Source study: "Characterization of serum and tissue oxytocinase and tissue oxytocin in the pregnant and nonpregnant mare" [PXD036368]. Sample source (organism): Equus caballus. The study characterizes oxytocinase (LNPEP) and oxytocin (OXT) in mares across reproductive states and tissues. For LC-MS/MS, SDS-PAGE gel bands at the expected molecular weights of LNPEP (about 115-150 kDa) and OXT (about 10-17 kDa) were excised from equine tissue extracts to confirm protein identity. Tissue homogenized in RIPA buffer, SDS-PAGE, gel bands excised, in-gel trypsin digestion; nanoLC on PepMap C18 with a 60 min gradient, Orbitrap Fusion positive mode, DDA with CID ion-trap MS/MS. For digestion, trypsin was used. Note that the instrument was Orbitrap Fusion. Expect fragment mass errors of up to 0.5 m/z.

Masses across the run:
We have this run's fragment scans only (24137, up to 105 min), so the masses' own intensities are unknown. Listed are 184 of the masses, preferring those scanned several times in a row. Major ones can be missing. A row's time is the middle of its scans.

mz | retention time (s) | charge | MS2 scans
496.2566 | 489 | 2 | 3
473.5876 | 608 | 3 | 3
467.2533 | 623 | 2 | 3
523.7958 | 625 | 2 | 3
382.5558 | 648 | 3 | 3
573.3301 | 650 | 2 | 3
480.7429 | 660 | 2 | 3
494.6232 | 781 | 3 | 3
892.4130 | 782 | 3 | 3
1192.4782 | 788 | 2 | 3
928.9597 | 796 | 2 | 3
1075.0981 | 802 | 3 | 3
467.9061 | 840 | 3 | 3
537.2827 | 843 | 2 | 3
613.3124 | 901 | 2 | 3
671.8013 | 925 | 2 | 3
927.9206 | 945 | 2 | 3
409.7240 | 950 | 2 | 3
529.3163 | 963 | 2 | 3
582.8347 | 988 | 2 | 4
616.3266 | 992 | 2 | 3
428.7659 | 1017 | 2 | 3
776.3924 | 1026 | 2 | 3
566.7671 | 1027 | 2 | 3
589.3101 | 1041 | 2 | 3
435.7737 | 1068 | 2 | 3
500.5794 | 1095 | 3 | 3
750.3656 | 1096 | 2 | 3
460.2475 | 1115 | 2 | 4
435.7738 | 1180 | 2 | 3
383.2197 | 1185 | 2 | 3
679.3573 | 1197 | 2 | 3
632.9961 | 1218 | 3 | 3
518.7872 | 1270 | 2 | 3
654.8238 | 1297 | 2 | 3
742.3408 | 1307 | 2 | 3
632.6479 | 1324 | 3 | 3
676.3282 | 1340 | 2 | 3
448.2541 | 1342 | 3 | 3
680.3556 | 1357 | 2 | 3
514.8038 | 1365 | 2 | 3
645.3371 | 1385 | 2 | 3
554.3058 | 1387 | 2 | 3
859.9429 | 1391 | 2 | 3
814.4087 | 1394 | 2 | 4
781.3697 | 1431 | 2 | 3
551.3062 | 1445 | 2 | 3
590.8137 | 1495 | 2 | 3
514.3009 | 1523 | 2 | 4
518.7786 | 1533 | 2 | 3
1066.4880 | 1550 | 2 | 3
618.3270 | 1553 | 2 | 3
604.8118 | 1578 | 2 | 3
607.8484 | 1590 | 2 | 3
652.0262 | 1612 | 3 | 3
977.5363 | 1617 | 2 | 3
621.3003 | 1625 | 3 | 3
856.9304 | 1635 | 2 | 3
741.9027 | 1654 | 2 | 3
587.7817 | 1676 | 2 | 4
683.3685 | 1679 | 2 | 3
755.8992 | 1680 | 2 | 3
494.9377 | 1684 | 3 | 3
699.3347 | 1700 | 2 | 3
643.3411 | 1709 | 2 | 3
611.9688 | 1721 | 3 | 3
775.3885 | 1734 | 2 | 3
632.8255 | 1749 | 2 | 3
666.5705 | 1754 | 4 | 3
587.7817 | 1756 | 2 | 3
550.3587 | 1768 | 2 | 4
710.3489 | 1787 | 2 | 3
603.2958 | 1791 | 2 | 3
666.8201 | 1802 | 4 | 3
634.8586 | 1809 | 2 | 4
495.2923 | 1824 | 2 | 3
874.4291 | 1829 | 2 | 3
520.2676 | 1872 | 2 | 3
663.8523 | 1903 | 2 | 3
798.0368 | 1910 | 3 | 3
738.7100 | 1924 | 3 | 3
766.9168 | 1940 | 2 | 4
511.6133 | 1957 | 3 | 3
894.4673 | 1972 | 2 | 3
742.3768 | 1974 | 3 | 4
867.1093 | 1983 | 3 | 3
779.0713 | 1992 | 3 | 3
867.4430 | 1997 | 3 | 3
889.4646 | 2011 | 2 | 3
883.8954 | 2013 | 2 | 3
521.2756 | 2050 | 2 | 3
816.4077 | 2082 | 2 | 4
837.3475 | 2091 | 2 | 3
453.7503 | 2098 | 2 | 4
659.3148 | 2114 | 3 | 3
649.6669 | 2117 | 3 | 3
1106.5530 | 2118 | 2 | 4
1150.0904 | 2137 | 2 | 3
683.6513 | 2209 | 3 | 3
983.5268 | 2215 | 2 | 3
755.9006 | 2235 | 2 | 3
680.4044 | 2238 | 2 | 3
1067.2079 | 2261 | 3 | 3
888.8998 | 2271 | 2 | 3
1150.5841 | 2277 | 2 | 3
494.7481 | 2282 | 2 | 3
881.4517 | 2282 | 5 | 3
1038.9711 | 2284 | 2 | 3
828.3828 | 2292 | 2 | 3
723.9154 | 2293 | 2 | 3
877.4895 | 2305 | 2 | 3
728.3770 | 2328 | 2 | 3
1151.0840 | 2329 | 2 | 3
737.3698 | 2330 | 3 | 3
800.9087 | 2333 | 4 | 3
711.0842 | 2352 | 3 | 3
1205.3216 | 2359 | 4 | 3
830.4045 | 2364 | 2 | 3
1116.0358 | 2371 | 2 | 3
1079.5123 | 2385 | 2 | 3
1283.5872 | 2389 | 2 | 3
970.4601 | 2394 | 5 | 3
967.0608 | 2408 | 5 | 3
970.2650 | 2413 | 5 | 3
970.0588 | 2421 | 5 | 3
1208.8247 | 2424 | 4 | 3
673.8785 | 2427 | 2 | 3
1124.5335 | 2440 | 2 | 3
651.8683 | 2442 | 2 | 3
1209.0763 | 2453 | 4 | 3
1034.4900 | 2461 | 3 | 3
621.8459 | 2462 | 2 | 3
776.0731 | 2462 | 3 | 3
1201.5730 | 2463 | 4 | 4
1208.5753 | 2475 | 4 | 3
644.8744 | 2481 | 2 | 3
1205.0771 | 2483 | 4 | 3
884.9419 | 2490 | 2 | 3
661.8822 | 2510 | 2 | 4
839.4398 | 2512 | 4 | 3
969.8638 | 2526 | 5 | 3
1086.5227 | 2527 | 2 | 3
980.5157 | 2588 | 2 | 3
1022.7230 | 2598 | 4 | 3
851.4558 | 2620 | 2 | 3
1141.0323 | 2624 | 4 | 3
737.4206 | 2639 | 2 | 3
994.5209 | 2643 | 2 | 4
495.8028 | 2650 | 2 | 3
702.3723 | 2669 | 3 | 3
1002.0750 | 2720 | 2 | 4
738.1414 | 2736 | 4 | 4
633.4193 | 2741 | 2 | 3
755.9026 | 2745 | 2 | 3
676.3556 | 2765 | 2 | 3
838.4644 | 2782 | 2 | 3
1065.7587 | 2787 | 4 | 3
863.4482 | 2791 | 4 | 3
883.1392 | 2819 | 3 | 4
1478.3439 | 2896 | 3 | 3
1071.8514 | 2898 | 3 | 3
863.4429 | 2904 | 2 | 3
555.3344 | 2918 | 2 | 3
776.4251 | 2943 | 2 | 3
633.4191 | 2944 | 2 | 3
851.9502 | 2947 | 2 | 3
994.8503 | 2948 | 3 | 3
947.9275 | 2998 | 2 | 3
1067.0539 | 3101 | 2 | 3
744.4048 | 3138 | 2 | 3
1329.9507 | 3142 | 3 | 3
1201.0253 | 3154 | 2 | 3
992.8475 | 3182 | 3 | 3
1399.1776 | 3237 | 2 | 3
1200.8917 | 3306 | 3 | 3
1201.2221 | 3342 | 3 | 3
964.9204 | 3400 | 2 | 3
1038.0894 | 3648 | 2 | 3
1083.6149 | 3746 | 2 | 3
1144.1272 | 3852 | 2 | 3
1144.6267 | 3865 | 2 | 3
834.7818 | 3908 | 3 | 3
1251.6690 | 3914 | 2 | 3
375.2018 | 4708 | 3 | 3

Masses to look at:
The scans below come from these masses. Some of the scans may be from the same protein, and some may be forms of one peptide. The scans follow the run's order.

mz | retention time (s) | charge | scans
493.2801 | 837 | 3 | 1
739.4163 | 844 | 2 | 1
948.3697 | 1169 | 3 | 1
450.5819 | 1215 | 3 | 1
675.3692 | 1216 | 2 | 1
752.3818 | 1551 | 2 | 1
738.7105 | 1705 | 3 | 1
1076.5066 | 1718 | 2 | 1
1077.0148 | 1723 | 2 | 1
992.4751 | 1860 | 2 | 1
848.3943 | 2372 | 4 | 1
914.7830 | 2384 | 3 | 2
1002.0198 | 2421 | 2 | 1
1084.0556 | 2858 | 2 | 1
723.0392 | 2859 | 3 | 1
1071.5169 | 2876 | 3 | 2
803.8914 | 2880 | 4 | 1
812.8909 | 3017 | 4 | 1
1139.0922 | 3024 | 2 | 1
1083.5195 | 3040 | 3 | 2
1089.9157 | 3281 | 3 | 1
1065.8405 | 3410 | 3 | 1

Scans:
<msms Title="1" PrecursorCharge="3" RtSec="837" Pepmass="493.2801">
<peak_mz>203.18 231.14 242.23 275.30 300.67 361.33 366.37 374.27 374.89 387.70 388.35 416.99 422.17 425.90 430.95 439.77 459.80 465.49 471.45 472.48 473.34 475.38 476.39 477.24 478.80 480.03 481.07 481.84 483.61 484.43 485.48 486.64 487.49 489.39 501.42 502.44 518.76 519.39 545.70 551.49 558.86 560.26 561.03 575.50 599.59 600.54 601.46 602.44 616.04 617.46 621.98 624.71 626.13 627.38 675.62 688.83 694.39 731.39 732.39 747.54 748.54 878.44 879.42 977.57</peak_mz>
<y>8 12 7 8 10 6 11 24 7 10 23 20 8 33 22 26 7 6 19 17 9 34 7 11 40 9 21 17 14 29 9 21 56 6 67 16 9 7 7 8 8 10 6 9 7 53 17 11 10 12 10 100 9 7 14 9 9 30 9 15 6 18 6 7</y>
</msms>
Possible identities:
1. TEKENEFVLIKK | 99%
From: Keratin, type II cytoskeletal 8 (KRT8, F6WKL7) (or a close relative)
Labelled peaks: 203.18 a2, 231.14 b2, 275.30 y2, 366.37 b6(2+), 374.27 y6(2+) or y9(3+), 388.35 y3, 439.77 b7(2+), 484.43 y4-NH3, 485.48 y4-NH3 13C, 487.49 precursor-H2O(3+), 489.39 b8(2+), 501.42 y4, 502.44 y4 13C, 545.70 b9(2+), 551.49 y9-H2O(2+), 560.26 y9(2+), 600.54 y5, 601.46 y5 13C, 624.71 y10(2+), 688.83 y11(2+), 731.39 b6, 732.39 b6 13C, 747.54 y6, 748.54 y6 13C, 878.44 b7, 879.42 b7 13C, 977.57 b8

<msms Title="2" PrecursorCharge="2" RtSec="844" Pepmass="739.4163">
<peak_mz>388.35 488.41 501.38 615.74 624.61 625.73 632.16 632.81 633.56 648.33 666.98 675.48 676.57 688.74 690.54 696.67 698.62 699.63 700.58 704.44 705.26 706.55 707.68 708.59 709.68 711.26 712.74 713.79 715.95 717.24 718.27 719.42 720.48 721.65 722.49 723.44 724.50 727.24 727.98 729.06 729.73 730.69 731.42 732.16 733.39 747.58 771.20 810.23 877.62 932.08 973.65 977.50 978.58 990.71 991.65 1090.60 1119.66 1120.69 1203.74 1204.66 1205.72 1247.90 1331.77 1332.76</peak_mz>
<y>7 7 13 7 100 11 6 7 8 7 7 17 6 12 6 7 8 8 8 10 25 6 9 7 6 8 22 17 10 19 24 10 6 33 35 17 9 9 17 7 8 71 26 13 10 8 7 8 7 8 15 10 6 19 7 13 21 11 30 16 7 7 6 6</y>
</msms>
The same neutral mass as scan 1, in a different charge state and at about the same time. The peaks in common include that scan's b6, b8, y3, y4, y6 and y10(2+).
Possible identities:
1. TEKENEFVLIKK | 99%
From: Keratin, type II cytoskeletal 8 (KRT8, F6WKL7) (or a close relative)
Labelled peaks: 388.35 y3, 488.41 b4, 501.38 y4, 624.61 y10(2+), 730.69 precursor-H2O(2+), 731.42 b6, 747.58 y6, 973.65 y8-NH3, 977.50 b8, 978.58 b8 13C, 990.71 y8, 991.65 y8 13C, 1090.60 b9, 1119.66 y9, 1120.69 y9 13C, 1203.74 b10, 1204.66 b10 13C, 1247.90 y10, 1331.77 b11, 1332.76 b11 13C

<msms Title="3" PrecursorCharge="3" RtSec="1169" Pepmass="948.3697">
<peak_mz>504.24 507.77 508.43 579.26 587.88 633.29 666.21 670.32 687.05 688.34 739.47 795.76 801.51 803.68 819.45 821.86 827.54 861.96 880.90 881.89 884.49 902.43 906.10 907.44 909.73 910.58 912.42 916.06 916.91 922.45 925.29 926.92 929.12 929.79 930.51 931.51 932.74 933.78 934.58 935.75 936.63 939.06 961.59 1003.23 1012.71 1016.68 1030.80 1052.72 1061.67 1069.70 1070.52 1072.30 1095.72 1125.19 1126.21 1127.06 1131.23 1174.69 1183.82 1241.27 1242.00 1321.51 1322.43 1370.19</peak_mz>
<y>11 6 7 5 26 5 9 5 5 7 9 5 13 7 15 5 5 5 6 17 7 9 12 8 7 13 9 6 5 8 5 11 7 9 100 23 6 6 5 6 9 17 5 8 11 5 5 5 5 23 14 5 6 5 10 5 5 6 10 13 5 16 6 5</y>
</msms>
Possible identities: none found

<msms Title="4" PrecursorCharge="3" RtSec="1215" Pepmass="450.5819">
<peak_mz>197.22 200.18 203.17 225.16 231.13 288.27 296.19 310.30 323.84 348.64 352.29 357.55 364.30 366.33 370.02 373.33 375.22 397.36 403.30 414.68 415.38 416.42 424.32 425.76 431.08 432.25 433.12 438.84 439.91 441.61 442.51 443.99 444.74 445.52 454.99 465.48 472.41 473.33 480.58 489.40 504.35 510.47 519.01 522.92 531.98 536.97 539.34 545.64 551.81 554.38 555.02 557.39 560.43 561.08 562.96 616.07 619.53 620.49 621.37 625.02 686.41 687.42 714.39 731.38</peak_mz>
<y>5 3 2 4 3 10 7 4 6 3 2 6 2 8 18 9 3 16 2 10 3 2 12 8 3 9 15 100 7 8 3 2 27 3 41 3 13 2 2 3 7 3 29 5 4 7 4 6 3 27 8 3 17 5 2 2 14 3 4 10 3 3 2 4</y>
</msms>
Against scan 2, this peptide measures about 128.09 Da lighter. Recurring here: that scan's b6. Moved by the same mass, divided by the ion's charge: that scan's y4 to 373.33 (y3 here), y6 to 619.53 (y5 here), y10(2+) to 560.43 (y9(2+) here).
Possible identities:
1. TEKENEFVLIK | 99%
From: Keratin, type II cytoskeletal 8 (KRT8, F6WKL7) (or a close relative)
Labelled peaks: 203.17 a2, 231.13 b2, 373.33 y3, 432.25 y7(2+), 444.74 precursor-H2O(3+), 472.41 y4, 473.33 y4 13C, 560.43 y9(2+), 619.53 y5, 620.49 y5 13C, 625.02 y10(2+), 731.38 b6

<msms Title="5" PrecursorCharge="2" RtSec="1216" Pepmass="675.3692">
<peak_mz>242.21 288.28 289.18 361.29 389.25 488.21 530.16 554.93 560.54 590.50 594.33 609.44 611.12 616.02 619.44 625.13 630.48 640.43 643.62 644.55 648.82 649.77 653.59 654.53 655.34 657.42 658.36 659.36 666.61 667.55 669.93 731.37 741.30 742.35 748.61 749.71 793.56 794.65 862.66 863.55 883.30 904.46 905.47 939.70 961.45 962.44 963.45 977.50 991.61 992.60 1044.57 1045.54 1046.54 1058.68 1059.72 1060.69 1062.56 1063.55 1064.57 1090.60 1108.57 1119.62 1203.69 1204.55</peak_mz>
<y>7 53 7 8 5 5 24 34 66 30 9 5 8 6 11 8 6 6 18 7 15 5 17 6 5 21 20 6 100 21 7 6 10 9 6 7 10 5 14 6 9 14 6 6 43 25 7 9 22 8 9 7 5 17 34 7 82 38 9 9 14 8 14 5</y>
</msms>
The same neutral mass as scan 4, at another charge and at about the same time. The peaks in common include that scan's b6, y5, y9(2+) and y10(2+).
Possible identities:
1. TEKENEFVLIK | 99%
From: Keratin, type II cytoskeletal 8 (KRT8, F6WKL7) (or a close relative)
Labelled peaks: 242.21 y2-H2O, 488.21 b4, 560.54 y9(2+), 619.44 y5, 625.13 y10(2+), 666.61 precursor-H2O(2+), 731.37 b6, 748.61 y6, 862.66 y7, 863.55 y7 13C, 977.50 b8, 991.61 y8, 992.60 y8 13C, 1090.60 b9, 1119.62 y9, 1203.69 b10, 1204.55 b10 13C

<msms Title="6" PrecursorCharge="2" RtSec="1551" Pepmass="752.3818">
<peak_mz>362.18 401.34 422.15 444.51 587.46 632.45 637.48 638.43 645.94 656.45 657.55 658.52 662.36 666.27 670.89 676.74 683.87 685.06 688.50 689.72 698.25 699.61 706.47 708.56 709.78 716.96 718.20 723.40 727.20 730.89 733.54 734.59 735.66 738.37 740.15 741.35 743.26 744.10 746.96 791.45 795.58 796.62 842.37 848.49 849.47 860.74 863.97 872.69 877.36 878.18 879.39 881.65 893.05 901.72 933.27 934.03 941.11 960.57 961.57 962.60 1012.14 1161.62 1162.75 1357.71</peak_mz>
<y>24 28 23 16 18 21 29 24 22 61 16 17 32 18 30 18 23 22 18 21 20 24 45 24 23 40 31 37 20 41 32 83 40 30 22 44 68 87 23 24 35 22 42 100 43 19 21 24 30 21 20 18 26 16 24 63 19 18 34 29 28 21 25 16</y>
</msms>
Possible identities:
1. ASAELALGEN[Deamidated]SEALK | 90%
From: Aspartate aminotransferase, mitochondrial (GOT2, P08907)
Labelled peaks: 656.45 b7, 657.55 b7 13C, 662.36 y6, 716.96 y14(2+), 743.26 precursor-H2O(2+), 791.45 y7, 842.37 b9, 848.49 y8, 849.47 y8 13C, 961.57 y9, 1357.71 b14

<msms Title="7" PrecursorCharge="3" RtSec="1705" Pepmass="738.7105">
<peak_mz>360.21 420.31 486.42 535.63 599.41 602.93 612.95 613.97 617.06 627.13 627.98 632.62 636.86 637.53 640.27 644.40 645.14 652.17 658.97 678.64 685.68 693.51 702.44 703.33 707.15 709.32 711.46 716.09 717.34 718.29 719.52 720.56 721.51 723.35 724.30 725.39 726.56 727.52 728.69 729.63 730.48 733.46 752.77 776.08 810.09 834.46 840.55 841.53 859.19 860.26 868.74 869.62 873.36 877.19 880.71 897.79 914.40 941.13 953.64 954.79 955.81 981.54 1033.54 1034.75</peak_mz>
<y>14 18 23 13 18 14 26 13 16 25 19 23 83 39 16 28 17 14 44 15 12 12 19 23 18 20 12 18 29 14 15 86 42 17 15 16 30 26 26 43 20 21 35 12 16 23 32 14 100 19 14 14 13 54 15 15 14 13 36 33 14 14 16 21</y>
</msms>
Possible identities: no reliable match

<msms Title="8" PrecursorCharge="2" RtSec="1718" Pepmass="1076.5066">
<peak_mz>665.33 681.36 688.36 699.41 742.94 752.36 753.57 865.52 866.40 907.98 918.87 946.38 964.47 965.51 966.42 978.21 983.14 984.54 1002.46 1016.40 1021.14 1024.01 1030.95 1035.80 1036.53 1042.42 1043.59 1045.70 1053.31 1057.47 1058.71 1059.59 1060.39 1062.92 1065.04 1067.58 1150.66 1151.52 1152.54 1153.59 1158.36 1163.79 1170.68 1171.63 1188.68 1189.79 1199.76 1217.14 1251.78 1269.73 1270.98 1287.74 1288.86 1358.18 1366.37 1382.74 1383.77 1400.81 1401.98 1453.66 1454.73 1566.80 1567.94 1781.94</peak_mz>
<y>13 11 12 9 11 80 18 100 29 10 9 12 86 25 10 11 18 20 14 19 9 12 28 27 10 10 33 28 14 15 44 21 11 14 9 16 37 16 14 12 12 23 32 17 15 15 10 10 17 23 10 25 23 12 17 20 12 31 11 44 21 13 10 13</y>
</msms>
Possible identities:
1. ELQSQISDTSVVLSM[Oxidation]DNNR | 90%
From: Keratin, type II cytoskeletal 8 (KRT8, F6WKL7) (or a close relative)
Labelled peaks: 665.33 y5, 681.36 b6-H2O, 699.41 b6, 752.36 y6, 865.52 y7, 866.40 y7 13C, 964.47 y8, 965.51 y8 13C, 984.54 b9-H2O, 1002.46 b9, 1067.58 precursor-H2O(2+), 1150.66 y10, 1151.52 y10 13C, 1170.68 b11-H2O, 1188.68 b11, 1251.78 y11, 1269.73 b12-H2O, 1287.74 b12, 1288.86 b12 13C, 1382.74 b13-H2O, 1400.81 b13, 1401.98 b13 13C, 1453.66 y13, 1454.73 y13 13C, 1566.80 y14, 1567.94 y14 13C, 1781.94 y16

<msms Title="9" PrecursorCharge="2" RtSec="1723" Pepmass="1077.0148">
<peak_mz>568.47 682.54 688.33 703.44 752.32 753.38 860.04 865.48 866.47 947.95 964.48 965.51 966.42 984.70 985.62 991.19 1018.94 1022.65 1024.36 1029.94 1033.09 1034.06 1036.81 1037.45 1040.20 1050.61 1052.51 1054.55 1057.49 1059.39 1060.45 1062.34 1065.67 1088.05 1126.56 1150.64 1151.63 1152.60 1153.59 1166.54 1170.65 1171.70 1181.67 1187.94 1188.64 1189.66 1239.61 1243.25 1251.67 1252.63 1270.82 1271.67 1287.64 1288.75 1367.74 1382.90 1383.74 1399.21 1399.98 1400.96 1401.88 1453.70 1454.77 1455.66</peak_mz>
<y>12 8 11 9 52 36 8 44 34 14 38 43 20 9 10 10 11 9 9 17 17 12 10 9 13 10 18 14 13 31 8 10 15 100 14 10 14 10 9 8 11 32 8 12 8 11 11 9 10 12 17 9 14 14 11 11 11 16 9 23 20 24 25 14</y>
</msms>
Possible identities:
1. ELQSQISDTSVVLSM[Oxidation]DNNR picked at isotope +1 | 90%
From: Keratin, type II cytoskeletal 8 (KRT8, F6WKL7) (or a close relative)
Labelled peaks: 682.54 b6-NH3, 752.32 y6, 865.48 y7, 964.48 y8, 1150.64 y10, 1170.65 b11-H2O, 1188.64 b11, 1251.67 y11, 1287.64 b12, 1288.75 b12 13C, 1383.74 b13-NH3, 1453.70 y13, 1454.77 y13 13C

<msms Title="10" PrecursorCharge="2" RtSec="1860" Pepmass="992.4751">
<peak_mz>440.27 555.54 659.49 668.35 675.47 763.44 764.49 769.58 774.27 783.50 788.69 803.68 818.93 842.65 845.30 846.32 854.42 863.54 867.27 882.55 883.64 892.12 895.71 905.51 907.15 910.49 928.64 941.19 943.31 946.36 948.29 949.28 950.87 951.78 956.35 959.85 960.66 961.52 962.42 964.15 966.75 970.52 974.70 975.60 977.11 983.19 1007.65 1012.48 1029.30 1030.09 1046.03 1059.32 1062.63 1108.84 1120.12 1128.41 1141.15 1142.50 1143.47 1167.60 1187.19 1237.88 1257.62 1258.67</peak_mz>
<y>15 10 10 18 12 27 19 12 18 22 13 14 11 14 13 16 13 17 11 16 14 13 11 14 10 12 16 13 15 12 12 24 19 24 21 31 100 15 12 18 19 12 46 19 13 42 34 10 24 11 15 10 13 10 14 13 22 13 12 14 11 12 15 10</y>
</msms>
Possible identities:
1. LQQELDDLM[Oxidation]VDLDHQR | 99%
From: Myosin-10 (MYH10, A0A9L0SC87)
Labelled peaks: 440.27 y3, 668.35 y5, 783.50 y6, 882.55 y7, 983.19 precursor-H2O(2+), 1142.50 y9, 1257.62 y10, 1258.67 y10 13C

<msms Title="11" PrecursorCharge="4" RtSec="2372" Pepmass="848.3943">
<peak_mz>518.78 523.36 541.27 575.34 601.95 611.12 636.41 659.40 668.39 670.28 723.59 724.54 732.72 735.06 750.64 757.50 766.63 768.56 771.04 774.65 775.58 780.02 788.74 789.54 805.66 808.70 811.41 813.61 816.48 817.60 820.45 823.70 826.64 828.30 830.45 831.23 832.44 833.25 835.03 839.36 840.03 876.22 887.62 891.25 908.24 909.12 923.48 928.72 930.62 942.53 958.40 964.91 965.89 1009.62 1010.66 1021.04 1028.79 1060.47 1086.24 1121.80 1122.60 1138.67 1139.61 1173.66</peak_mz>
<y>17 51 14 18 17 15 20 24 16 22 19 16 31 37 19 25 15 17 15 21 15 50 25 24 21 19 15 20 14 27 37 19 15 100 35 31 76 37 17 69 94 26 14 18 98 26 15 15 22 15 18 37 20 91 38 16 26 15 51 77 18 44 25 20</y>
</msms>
Possible identities:
1. EGSSHSWQHIADQIGM[Oxidation]FC[Carbamidomethyl]FTGLKPEQVER | 90%
From: Aspartate aminotransferase, mitochondrial (GOT2, P08907)
Labelled peaks: 518.78 b9(2+), 575.34 b10(2+), 668.39 b12(2+), 757.50 y6, 817.60 b15(2+), 908.24 y15(2+), 964.91 y16(2+) or b17(2+), 1028.79 y17(2+), 1086.24 y18(2+), 1121.80 y19(2+)

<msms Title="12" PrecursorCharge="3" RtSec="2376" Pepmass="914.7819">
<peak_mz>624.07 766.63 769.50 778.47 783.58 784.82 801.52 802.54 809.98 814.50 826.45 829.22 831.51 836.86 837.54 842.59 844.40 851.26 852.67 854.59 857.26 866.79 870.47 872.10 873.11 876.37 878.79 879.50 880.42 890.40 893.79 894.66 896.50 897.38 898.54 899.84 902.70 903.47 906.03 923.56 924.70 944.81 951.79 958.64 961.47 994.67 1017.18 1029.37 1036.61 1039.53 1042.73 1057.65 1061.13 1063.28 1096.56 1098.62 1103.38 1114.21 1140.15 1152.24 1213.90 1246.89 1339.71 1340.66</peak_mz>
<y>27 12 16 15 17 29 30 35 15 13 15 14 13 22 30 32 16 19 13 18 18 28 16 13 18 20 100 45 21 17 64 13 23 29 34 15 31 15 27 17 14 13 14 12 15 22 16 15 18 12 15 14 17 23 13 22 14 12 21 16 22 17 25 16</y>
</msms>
Possible identities:
1. SSWWAHVEM[Oxidation]GPPDPILGVTEAYKR | 90%
From: Aspartate aminotransferase, mitochondrial (GOT2, P08907)
Labelled peaks: 778.47 y14(2+), 923.56 y8, 994.67 y18(2+), 1036.61 y9, 1063.28 y19(2+), 1098.62 y20(2+), 1246.89 y11

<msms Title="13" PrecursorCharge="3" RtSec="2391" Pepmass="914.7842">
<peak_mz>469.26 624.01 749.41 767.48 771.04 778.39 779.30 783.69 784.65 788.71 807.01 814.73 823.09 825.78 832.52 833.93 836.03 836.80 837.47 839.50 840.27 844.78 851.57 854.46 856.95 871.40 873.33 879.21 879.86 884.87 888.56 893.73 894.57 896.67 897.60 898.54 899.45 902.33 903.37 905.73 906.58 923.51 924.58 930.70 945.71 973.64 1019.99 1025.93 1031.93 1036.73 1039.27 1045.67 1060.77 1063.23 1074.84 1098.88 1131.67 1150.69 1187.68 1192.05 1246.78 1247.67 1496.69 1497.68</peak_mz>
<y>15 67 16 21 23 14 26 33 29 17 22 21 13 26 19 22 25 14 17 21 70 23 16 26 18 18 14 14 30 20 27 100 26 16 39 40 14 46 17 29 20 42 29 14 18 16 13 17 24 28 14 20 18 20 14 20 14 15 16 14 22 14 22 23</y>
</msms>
The same precursor as scan 12 and at about the same time. The peaks in common include that scan's y8, y9, y11, y14(2+), y19(2+) and y20(2+).
Possible identities:
1. SSWWAHVEM[Oxidation]GPPDPILGVTEAYKR | 90%
From: Aspartate aminotransferase, mitochondrial (GOT2, P08907)
Labelled peaks: 624.01 y11(2+), 767.48 y6, 778.39 y14(2+), 807.01 y15(2+), 854.46 b7, 856.95 y22(3+) or b23(3+), 923.51 y8, 924.58 y8 13C, 1036.73 y9, 1039.27 b19(2+), 1063.23 y19(2+), 1098.88 y20(2+), 1131.67 y10-H2O, 1187.68 b10, 1246.78 y11, 1247.67 y11 13C, 1496.69 b13, 1497.68 b13 13C

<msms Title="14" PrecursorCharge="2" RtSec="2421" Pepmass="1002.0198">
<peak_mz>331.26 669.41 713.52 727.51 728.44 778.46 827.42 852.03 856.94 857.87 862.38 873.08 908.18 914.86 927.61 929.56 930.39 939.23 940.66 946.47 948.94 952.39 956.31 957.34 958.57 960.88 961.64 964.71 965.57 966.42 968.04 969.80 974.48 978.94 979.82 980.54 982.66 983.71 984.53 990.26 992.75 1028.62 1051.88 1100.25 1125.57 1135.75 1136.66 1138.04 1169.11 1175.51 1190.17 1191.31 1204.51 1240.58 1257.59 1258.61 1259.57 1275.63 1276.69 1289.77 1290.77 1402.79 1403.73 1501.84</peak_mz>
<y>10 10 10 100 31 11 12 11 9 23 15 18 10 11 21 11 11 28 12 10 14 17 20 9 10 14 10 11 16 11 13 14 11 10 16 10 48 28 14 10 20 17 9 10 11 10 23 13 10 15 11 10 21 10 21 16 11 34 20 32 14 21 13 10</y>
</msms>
Possible identities:
1. AWGADVINM[Oxidation]TTVPEAVLAK picked at isotope +1 | 99%
From: S-methyl-5'-thioadenosine phosphorylase (LOC100065392, A0A3Q2KL85)
Labelled peaks: 331.26 y3, 713.52 b7, 727.51 y7, 728.44 y7 13C, 827.42 b8, 873.08 y17(2+), 927.61 y9, 946.47 a9, 974.48 b9, 992.75 precursor-H2O(2+), 1028.62 y10, 1257.59 b12-H2O, 1275.63 b12, 1276.69 b12 13C, 1289.77 y12, 1290.77 y12 13C, 1402.79 y13, 1403.73 y13 13C, 1501.84 y14

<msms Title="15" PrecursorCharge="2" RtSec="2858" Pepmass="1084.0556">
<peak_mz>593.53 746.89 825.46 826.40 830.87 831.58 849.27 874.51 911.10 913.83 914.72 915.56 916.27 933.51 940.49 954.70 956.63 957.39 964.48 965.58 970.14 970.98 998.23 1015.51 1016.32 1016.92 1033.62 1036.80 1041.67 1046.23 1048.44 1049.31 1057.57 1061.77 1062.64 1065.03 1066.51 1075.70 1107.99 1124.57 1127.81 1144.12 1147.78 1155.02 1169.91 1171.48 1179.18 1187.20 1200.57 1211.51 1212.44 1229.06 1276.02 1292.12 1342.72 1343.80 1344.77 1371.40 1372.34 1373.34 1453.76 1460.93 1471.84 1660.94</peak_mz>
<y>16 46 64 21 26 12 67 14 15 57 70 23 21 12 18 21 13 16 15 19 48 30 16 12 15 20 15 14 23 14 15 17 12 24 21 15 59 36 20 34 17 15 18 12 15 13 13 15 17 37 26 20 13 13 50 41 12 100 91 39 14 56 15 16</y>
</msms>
Possible identities:
1. VELESRLEGLTDEINFFR | 99%
From: Keratin, type II cytoskeletal 8 (KRT8, F6WKL7) (or a close relative)
Labelled peaks: 825.46 y6, 826.40 y6 13C, 849.27 y14(2+), 913.83 y15(2+), 940.49 y7, 956.63 b8, 970.14 y16(2+), 1041.67 y8, 1211.51 y10, 1212.44 y10 13C, 1342.72 b12, 1343.80 b12 13C, 1453.76 y12 or b13-H2O, 1471.84 b13

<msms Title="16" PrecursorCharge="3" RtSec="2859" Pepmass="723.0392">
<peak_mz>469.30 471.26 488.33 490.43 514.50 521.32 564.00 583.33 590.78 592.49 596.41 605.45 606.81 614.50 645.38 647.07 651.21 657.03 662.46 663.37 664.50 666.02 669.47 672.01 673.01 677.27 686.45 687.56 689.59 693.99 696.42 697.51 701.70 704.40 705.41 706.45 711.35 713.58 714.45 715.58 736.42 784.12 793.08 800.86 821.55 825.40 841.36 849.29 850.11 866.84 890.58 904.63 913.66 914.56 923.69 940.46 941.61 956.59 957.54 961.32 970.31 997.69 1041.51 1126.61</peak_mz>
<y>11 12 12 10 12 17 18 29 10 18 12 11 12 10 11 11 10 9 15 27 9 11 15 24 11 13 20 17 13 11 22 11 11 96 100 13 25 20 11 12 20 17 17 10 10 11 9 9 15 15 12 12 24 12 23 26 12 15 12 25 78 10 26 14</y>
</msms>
The same neutral mass as scan 15, at another charge and at about the same time. Recurring here: scan 15's b8, y6, y7, y8, y15(2+) and y16(2+).
Possible identities:
1. VELESRLEGLTDEINFFR | 99%
From: Keratin, type II cytoskeletal 8 (KRT8, F6WKL7) (or a close relative)
Labelled peaks: 469.30 y3, 471.26 b4, 564.00 b10(2+), 583.33 y4, 614.50 b11(2+), 672.01 b12(2+), 696.42 y5, 697.51 y5 13C, 736.42 b13(2+), 793.08 b14(2+), 825.40 y6, 850.11 b15(2+), 913.66 y15(2+), 923.69 b16(2+), 940.46 y7, 941.61 y7 13C, 956.59 b8, 970.31 y16(2+), 1041.51 y8, 1126.61 b10

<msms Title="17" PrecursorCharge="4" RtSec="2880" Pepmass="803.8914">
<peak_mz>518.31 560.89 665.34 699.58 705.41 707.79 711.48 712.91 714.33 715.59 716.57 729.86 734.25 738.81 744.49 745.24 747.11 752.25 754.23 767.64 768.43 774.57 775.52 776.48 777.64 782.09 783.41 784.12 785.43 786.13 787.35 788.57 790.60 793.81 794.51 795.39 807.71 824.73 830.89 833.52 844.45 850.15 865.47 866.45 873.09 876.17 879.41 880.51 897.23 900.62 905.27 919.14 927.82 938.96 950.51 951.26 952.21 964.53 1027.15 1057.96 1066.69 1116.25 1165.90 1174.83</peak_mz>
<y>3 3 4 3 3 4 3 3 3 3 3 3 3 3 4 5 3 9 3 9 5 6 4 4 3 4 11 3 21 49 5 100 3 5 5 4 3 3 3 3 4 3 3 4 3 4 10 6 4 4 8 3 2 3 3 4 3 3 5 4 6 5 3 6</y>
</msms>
Relative to scan 8, the neutral mass is about 1060.54 Da heavier. Recurring here: scan 8's y5, y6, y7 and y8.
Possible identities:
1. QLYEEEIRELQSQISDTSVVLSM[Oxidation]DNNR | 90%
From: Keratin, type II cytoskeletal 8 (KRT8, F6WKL7) (or a close relative)
Labelled peaks: 518.31 y4, 665.34 y5, 752.25 y6, 865.47 y7, 964.53 y8

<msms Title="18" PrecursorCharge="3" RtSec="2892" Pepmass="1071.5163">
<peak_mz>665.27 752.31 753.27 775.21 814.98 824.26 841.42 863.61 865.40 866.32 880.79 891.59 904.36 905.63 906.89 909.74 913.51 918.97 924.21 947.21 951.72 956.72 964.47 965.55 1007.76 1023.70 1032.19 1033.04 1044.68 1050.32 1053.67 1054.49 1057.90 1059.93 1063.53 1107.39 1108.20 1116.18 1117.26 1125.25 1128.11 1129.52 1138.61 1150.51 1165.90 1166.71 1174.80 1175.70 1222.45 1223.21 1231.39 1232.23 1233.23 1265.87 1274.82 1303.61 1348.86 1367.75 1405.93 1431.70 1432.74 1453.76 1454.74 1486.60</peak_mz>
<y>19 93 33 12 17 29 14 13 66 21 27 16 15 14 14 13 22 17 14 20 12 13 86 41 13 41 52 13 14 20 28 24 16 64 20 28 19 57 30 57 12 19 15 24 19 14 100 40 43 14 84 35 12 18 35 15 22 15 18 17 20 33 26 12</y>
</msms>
The same neutral mass as scan 17, at another charge and at about the same time. Shared peaks include that scan's y5, y6, y7 and y8.
Possible identities:
1. QLYEEEIRELQSQISDTSVVLSM[Oxidation]DNNR | 99%
From: Keratin, type II cytoskeletal 8 (KRT8, F6WKL7) (or a close relative)
Labelled peaks: 665.27 y5, 752.31 y6, 753.27 y6 13C, 814.98 b13-H2O(2+), 824.26 b13(2+), 865.40 y7, 866.32 y7 13C, 880.79 b14(2+), 891.59 y16(2+), 924.21 b15(2+), 964.47 y8, 965.55 y8 13C, 1032.19 b17(2+), 1063.53 y9, 1116.18 b19-H2O(2+), 1125.25 b19(2+), 1150.51 y10, 1174.80 b20(2+), 1231.39 b21(2+), 1274.82 b22(2+), 1303.61 b10, 1405.93 b24(2+), 1431.70 b11, 1453.76 y13, 1454.74 y13 13C

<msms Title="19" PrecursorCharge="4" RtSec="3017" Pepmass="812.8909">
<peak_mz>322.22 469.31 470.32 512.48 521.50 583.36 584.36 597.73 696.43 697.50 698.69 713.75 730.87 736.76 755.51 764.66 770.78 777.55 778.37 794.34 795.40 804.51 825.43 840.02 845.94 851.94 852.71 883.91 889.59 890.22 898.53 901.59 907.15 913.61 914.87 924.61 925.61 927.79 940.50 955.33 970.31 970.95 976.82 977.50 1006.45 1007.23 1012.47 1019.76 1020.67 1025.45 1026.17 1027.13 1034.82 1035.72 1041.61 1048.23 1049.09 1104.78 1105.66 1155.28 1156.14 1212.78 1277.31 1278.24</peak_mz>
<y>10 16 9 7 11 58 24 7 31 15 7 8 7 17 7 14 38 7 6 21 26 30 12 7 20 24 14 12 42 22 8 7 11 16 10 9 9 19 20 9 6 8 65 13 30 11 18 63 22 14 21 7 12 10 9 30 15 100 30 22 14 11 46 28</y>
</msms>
Against scan 15, this peptide measures about 1081.44 Da heavier. Recurring here: scan 15's y6, y7, y8, y15(2+) and y16(2+).
Possible identities:
1. DVDEAYM[Oxidation]NKVELESRLEGLTDEINFFR | 99%
From: Keratin, type II cytoskeletal 8 (KRT8, F6WKL7) (or a close relative)
Labelled peaks: 322.22 y2, 469.31 y3, 521.50 y8(2+), 583.36 y4, 584.36 y4 13C, 696.43 y5, 697.50 y5 13C, 770.78 b20(3+), 825.43 y6, 840.02 y14-H2O(2+), 851.94 b22(3+), 889.59 b23(3+) or b15-H2O(2+), 898.53 b15(2+), 913.61 y15(2+), 927.79 b24(3+), 940.50 y7, 955.33 b16(2+), 970.31 y16(2+), 976.82 b25(3+), 1012.47 y25(3+), 1019.76 b17(2+), 1034.82 y17(2+), 1041.61 y8, 1048.23 b18(2+), 1104.78 b19(2+), 1155.28 b20(2+), 1212.78 b21(2+), 1277.31 b22(2+)

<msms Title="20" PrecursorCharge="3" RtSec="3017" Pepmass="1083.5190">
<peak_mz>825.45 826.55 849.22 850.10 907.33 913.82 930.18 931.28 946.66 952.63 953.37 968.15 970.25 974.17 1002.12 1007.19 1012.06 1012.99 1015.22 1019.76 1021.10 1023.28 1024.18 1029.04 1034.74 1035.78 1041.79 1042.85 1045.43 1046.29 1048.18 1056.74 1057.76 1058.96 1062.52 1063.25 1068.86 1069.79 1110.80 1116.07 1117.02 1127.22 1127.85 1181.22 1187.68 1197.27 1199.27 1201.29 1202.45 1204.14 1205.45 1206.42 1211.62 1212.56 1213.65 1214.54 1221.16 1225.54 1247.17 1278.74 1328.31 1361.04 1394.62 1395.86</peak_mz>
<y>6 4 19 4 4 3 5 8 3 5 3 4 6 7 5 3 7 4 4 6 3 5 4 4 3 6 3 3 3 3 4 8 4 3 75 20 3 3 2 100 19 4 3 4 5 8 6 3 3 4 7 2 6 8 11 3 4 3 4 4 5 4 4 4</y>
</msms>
Relative to scan 15, the neutral mass is about 1081.44 Da heavier. Shared peaks include scan 15's y6, y10 and y14(2+).
Possible identities:
1. DVDEAYM[Oxidation]NKVELESRLEGLTDEINFFR | 90%
From: Keratin, type II cytoskeletal 8 (KRT8, F6WKL7) (or a close relative)
Labelled peaks: 825.45 y6, 826.55 y6 13C, 849.22 y14(2+), 1211.62 y10

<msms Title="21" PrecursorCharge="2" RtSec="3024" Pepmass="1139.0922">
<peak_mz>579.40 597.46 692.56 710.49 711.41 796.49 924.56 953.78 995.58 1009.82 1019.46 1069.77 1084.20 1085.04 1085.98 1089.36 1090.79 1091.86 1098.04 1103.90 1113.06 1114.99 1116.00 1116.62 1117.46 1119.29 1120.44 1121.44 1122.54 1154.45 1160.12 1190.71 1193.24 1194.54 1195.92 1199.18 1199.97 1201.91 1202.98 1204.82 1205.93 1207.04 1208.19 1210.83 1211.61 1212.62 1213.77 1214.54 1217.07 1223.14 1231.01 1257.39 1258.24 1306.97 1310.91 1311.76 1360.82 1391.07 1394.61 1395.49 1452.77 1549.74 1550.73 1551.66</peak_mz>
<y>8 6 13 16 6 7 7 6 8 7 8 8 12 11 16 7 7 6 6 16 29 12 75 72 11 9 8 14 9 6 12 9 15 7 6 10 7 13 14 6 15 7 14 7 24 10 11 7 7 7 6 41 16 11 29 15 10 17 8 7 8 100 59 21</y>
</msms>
Possible identities:
1. SLLLSTIPQIGSM[Oxidation]EWSETLR | 90%
From: S-methyl-5'-thioadenosine phosphorylase (LOC100065392, A0A3Q2KL85)
Labelled peaks: 597.46 b6-H2O, 710.49 b7-H2O, 711.41 b7-H2O 13C, 953.78 b9, 1154.45 y9, 1194.54 y10-NH3, 1210.83 b12, 1211.61 y10, 1212.62 y10 13C, 1452.77 y12, 1549.74 y13, 1550.73 y13 13C

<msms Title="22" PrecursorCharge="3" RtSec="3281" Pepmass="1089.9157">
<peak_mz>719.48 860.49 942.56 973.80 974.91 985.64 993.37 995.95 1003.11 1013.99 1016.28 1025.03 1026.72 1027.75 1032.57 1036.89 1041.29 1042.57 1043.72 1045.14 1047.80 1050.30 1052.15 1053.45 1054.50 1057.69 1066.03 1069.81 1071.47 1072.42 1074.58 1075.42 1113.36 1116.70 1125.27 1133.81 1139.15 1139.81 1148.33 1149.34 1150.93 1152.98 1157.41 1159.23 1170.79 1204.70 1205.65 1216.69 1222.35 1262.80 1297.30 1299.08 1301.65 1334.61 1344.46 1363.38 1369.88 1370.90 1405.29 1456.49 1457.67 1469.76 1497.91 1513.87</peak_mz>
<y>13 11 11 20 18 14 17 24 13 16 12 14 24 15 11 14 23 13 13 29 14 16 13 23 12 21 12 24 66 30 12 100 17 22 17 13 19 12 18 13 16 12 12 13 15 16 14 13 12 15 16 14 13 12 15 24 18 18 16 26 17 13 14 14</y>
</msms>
Possible identities:
1. KLDGETTDLQDQIAELQAQIDELKIQLAK | 99%
From: Myosin-10 (MYH10, A0A9L0SC87)
Labelled peaks: 860.49 b8, 942.56 y8, 985.64 b18(2+), 1026.72 y18(2+), 1057.69 y9, 1075.42 y19-H2O(2+), 1148.33 y20(2+), 1170.79 y10, 1204.70 y21(2+), 1216.69 b11, 1363.38 y24(2+), 1369.88 y12, 1370.90 y12 13C, 1405.29 b25(2+), 1456.49 y26(2+), 1497.91 y13, 1513.87 y27(2+)

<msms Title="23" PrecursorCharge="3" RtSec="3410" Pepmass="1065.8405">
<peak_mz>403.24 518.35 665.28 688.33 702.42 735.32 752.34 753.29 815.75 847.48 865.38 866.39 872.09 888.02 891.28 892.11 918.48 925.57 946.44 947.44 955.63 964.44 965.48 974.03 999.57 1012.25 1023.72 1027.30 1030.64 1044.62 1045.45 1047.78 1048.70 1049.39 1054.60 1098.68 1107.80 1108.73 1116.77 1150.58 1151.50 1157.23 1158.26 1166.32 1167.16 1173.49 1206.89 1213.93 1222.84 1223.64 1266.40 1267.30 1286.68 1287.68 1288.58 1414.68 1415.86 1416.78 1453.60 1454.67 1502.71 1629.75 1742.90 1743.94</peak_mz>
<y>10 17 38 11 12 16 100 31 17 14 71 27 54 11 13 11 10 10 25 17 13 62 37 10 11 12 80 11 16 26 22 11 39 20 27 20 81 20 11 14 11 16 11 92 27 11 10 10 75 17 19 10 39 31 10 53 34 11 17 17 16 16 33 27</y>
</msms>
Relative to scan 18, the neutral mass is about 17.03 Da lighter. The peaks in common include that scan's y5, y6, y7, y8, y10, y13 and y16(2+). Moved by the same mass, divided by the ion's charge: scan 18's b10 to 1286.68, b11 to 1414.68, b13(2+) to 815.75, b14(2+) to 872.09, b17(2+) to 1023.72.
Possible identities:
1. [Gln->pyro-Glu]-QLYEEEIRELQSQISDTSVVLSM[Oxidation]DNNR | 99%
From: Keratin, type II cytoskeletal 8 (KRT8, F6WKL7) (or a close relative)
Labelled peaks: 403.24 y3, 518.35 y4, 665.28 y5, 735.32 y6-NH3, 752.34 y6, 753.29 y6 13C, 815.75 b13(2+), 865.38 y7, 866.39 y7 13C, 872.09 b14(2+), 891.28 y16(2+), 946.44 y8-H2O or y17-H2O(2+), 955.63 y17(2+), 964.44 y8, 965.48 y8 13C, 1012.25 y18(2+), 1023.72 b17(2+), 1044.62 b8, 1107.80 b19-H2O(2+), 1116.77 b19(2+), 1150.58 y10, 1151.50 y10 13C, 1157.23 b20-H2O(2+), 1166.32 b20(2+), 1173.49 b9, 1222.84 b21(2+), 1266.40 b22(2+), 1286.68 b10, 1287.68 b10 13C, 1414.68 b11, 1415.86 b11 13C, 1453.60 y13, 1454.67 b25(2+), 1629.75 b13, 1742.90 b14, 1743.94 b14 13C

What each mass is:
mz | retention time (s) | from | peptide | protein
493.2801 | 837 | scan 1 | TEKENEFVLIKK | KRT8 (or a close relative)
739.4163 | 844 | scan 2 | TEKENEFVLIKK | KRT8 (or a close relative)
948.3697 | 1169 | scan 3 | unknown | -
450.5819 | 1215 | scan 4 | TEKENEFVLIK | KRT8 (or a close relative)
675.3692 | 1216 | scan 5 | TEKENEFVLIK | KRT8 (or a close relative)
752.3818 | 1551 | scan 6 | ASAELALGEN[Deamidated]SEALK | GOT2
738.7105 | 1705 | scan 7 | unknown | -
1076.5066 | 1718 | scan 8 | ELQSQISDTSVVLSM[Oxidation]DNNR | KRT8 (or a close relative)
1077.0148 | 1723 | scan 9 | ELQSQISDTSVVLSM[Oxidation]DNNR picked at isotope +1 | KRT8 (or a close relative)
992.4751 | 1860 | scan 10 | LQQELDDLM[Oxidation]VDLDHQR | MYH10
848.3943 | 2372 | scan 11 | EGSSHSWQHIADQIGM[Oxidation]FC[Carbamidomethyl]FTGLKPEQVER | GOT2
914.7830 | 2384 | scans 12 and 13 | SSWWAHVEM[Oxidation]GPPDPILGVTEAYKR | GOT2
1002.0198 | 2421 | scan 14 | AWGADVINM[Oxidation]TTVPEAVLAK picked at isotope +1 | S-methyl-5'-thioadenosine phosphorylase (A0A3Q2KL85)
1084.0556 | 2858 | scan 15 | VELESRLEGLTDEINFFR | KRT8 (or a close relative)
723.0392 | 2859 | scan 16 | VELESRLEGLTDEINFFR | KRT8 (or a close relative)
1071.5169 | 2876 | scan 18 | QLYEEEIRELQSQISDTSVVLSM[Oxidation]DNNR | KRT8 (or a close relative)
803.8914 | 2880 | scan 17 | QLYEEEIRELQSQISDTSVVLSM[Oxidation]DNNR | KRT8 (or a close relative)
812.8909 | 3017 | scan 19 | DVDEAYM[Oxidation]NKVELESRLEGLTDEINFFR | KRT8 (or a close relative)
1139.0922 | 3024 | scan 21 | SLLLSTIPQIGSM[Oxidation]EWSETLR | S-methyl-5'-thioadenosine phosphorylase (A0A3Q2KL85)
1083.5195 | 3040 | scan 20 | DVDEAYM[Oxidation]NKVELESRLEGLTDEINFFR | KRT8 (or a close relative)
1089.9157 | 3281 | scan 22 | KLDGETTDLQDQIAELQAQIDELKIQLAK | MYH10
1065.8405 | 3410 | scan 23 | [Gln->pyro-Glu]-QLYEEEIRELQSQISDTSVVLSM[Oxidation]DNNR | KRT8 (or a close relative)

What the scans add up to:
- Scans 1, 2, 4, 5, 8, 9, 15, 16, 17, 18, 19, 20 and 23: 6 peptides of Keratin, type II cytoskeletal 8 (KRT8, F6WKL7). These scans cover residues 193-258 of its 492 residues.
- Scans 6, 11, 12 and 13: 3 peptides of Aspartate aminotransferase, mitochondrial (GOT2, P08907). These scans cover residues 1-24, 79-93 and 336-364 of its 401 residues.
- Scans 10 and 22: 2 peptides of Myosin-10 (MYH10, A0A9L0SC87). These scans cover residues 1120-1148 and 1486-1501 of its 2037 residues.
- Scans 14 and 21: 2 peptides of S-methyl-5'-thioadenosine phosphorylase (LOC100065392, A0A3Q2KL85). These scans cover residues 263-281 and 324-343 of its 358 residues.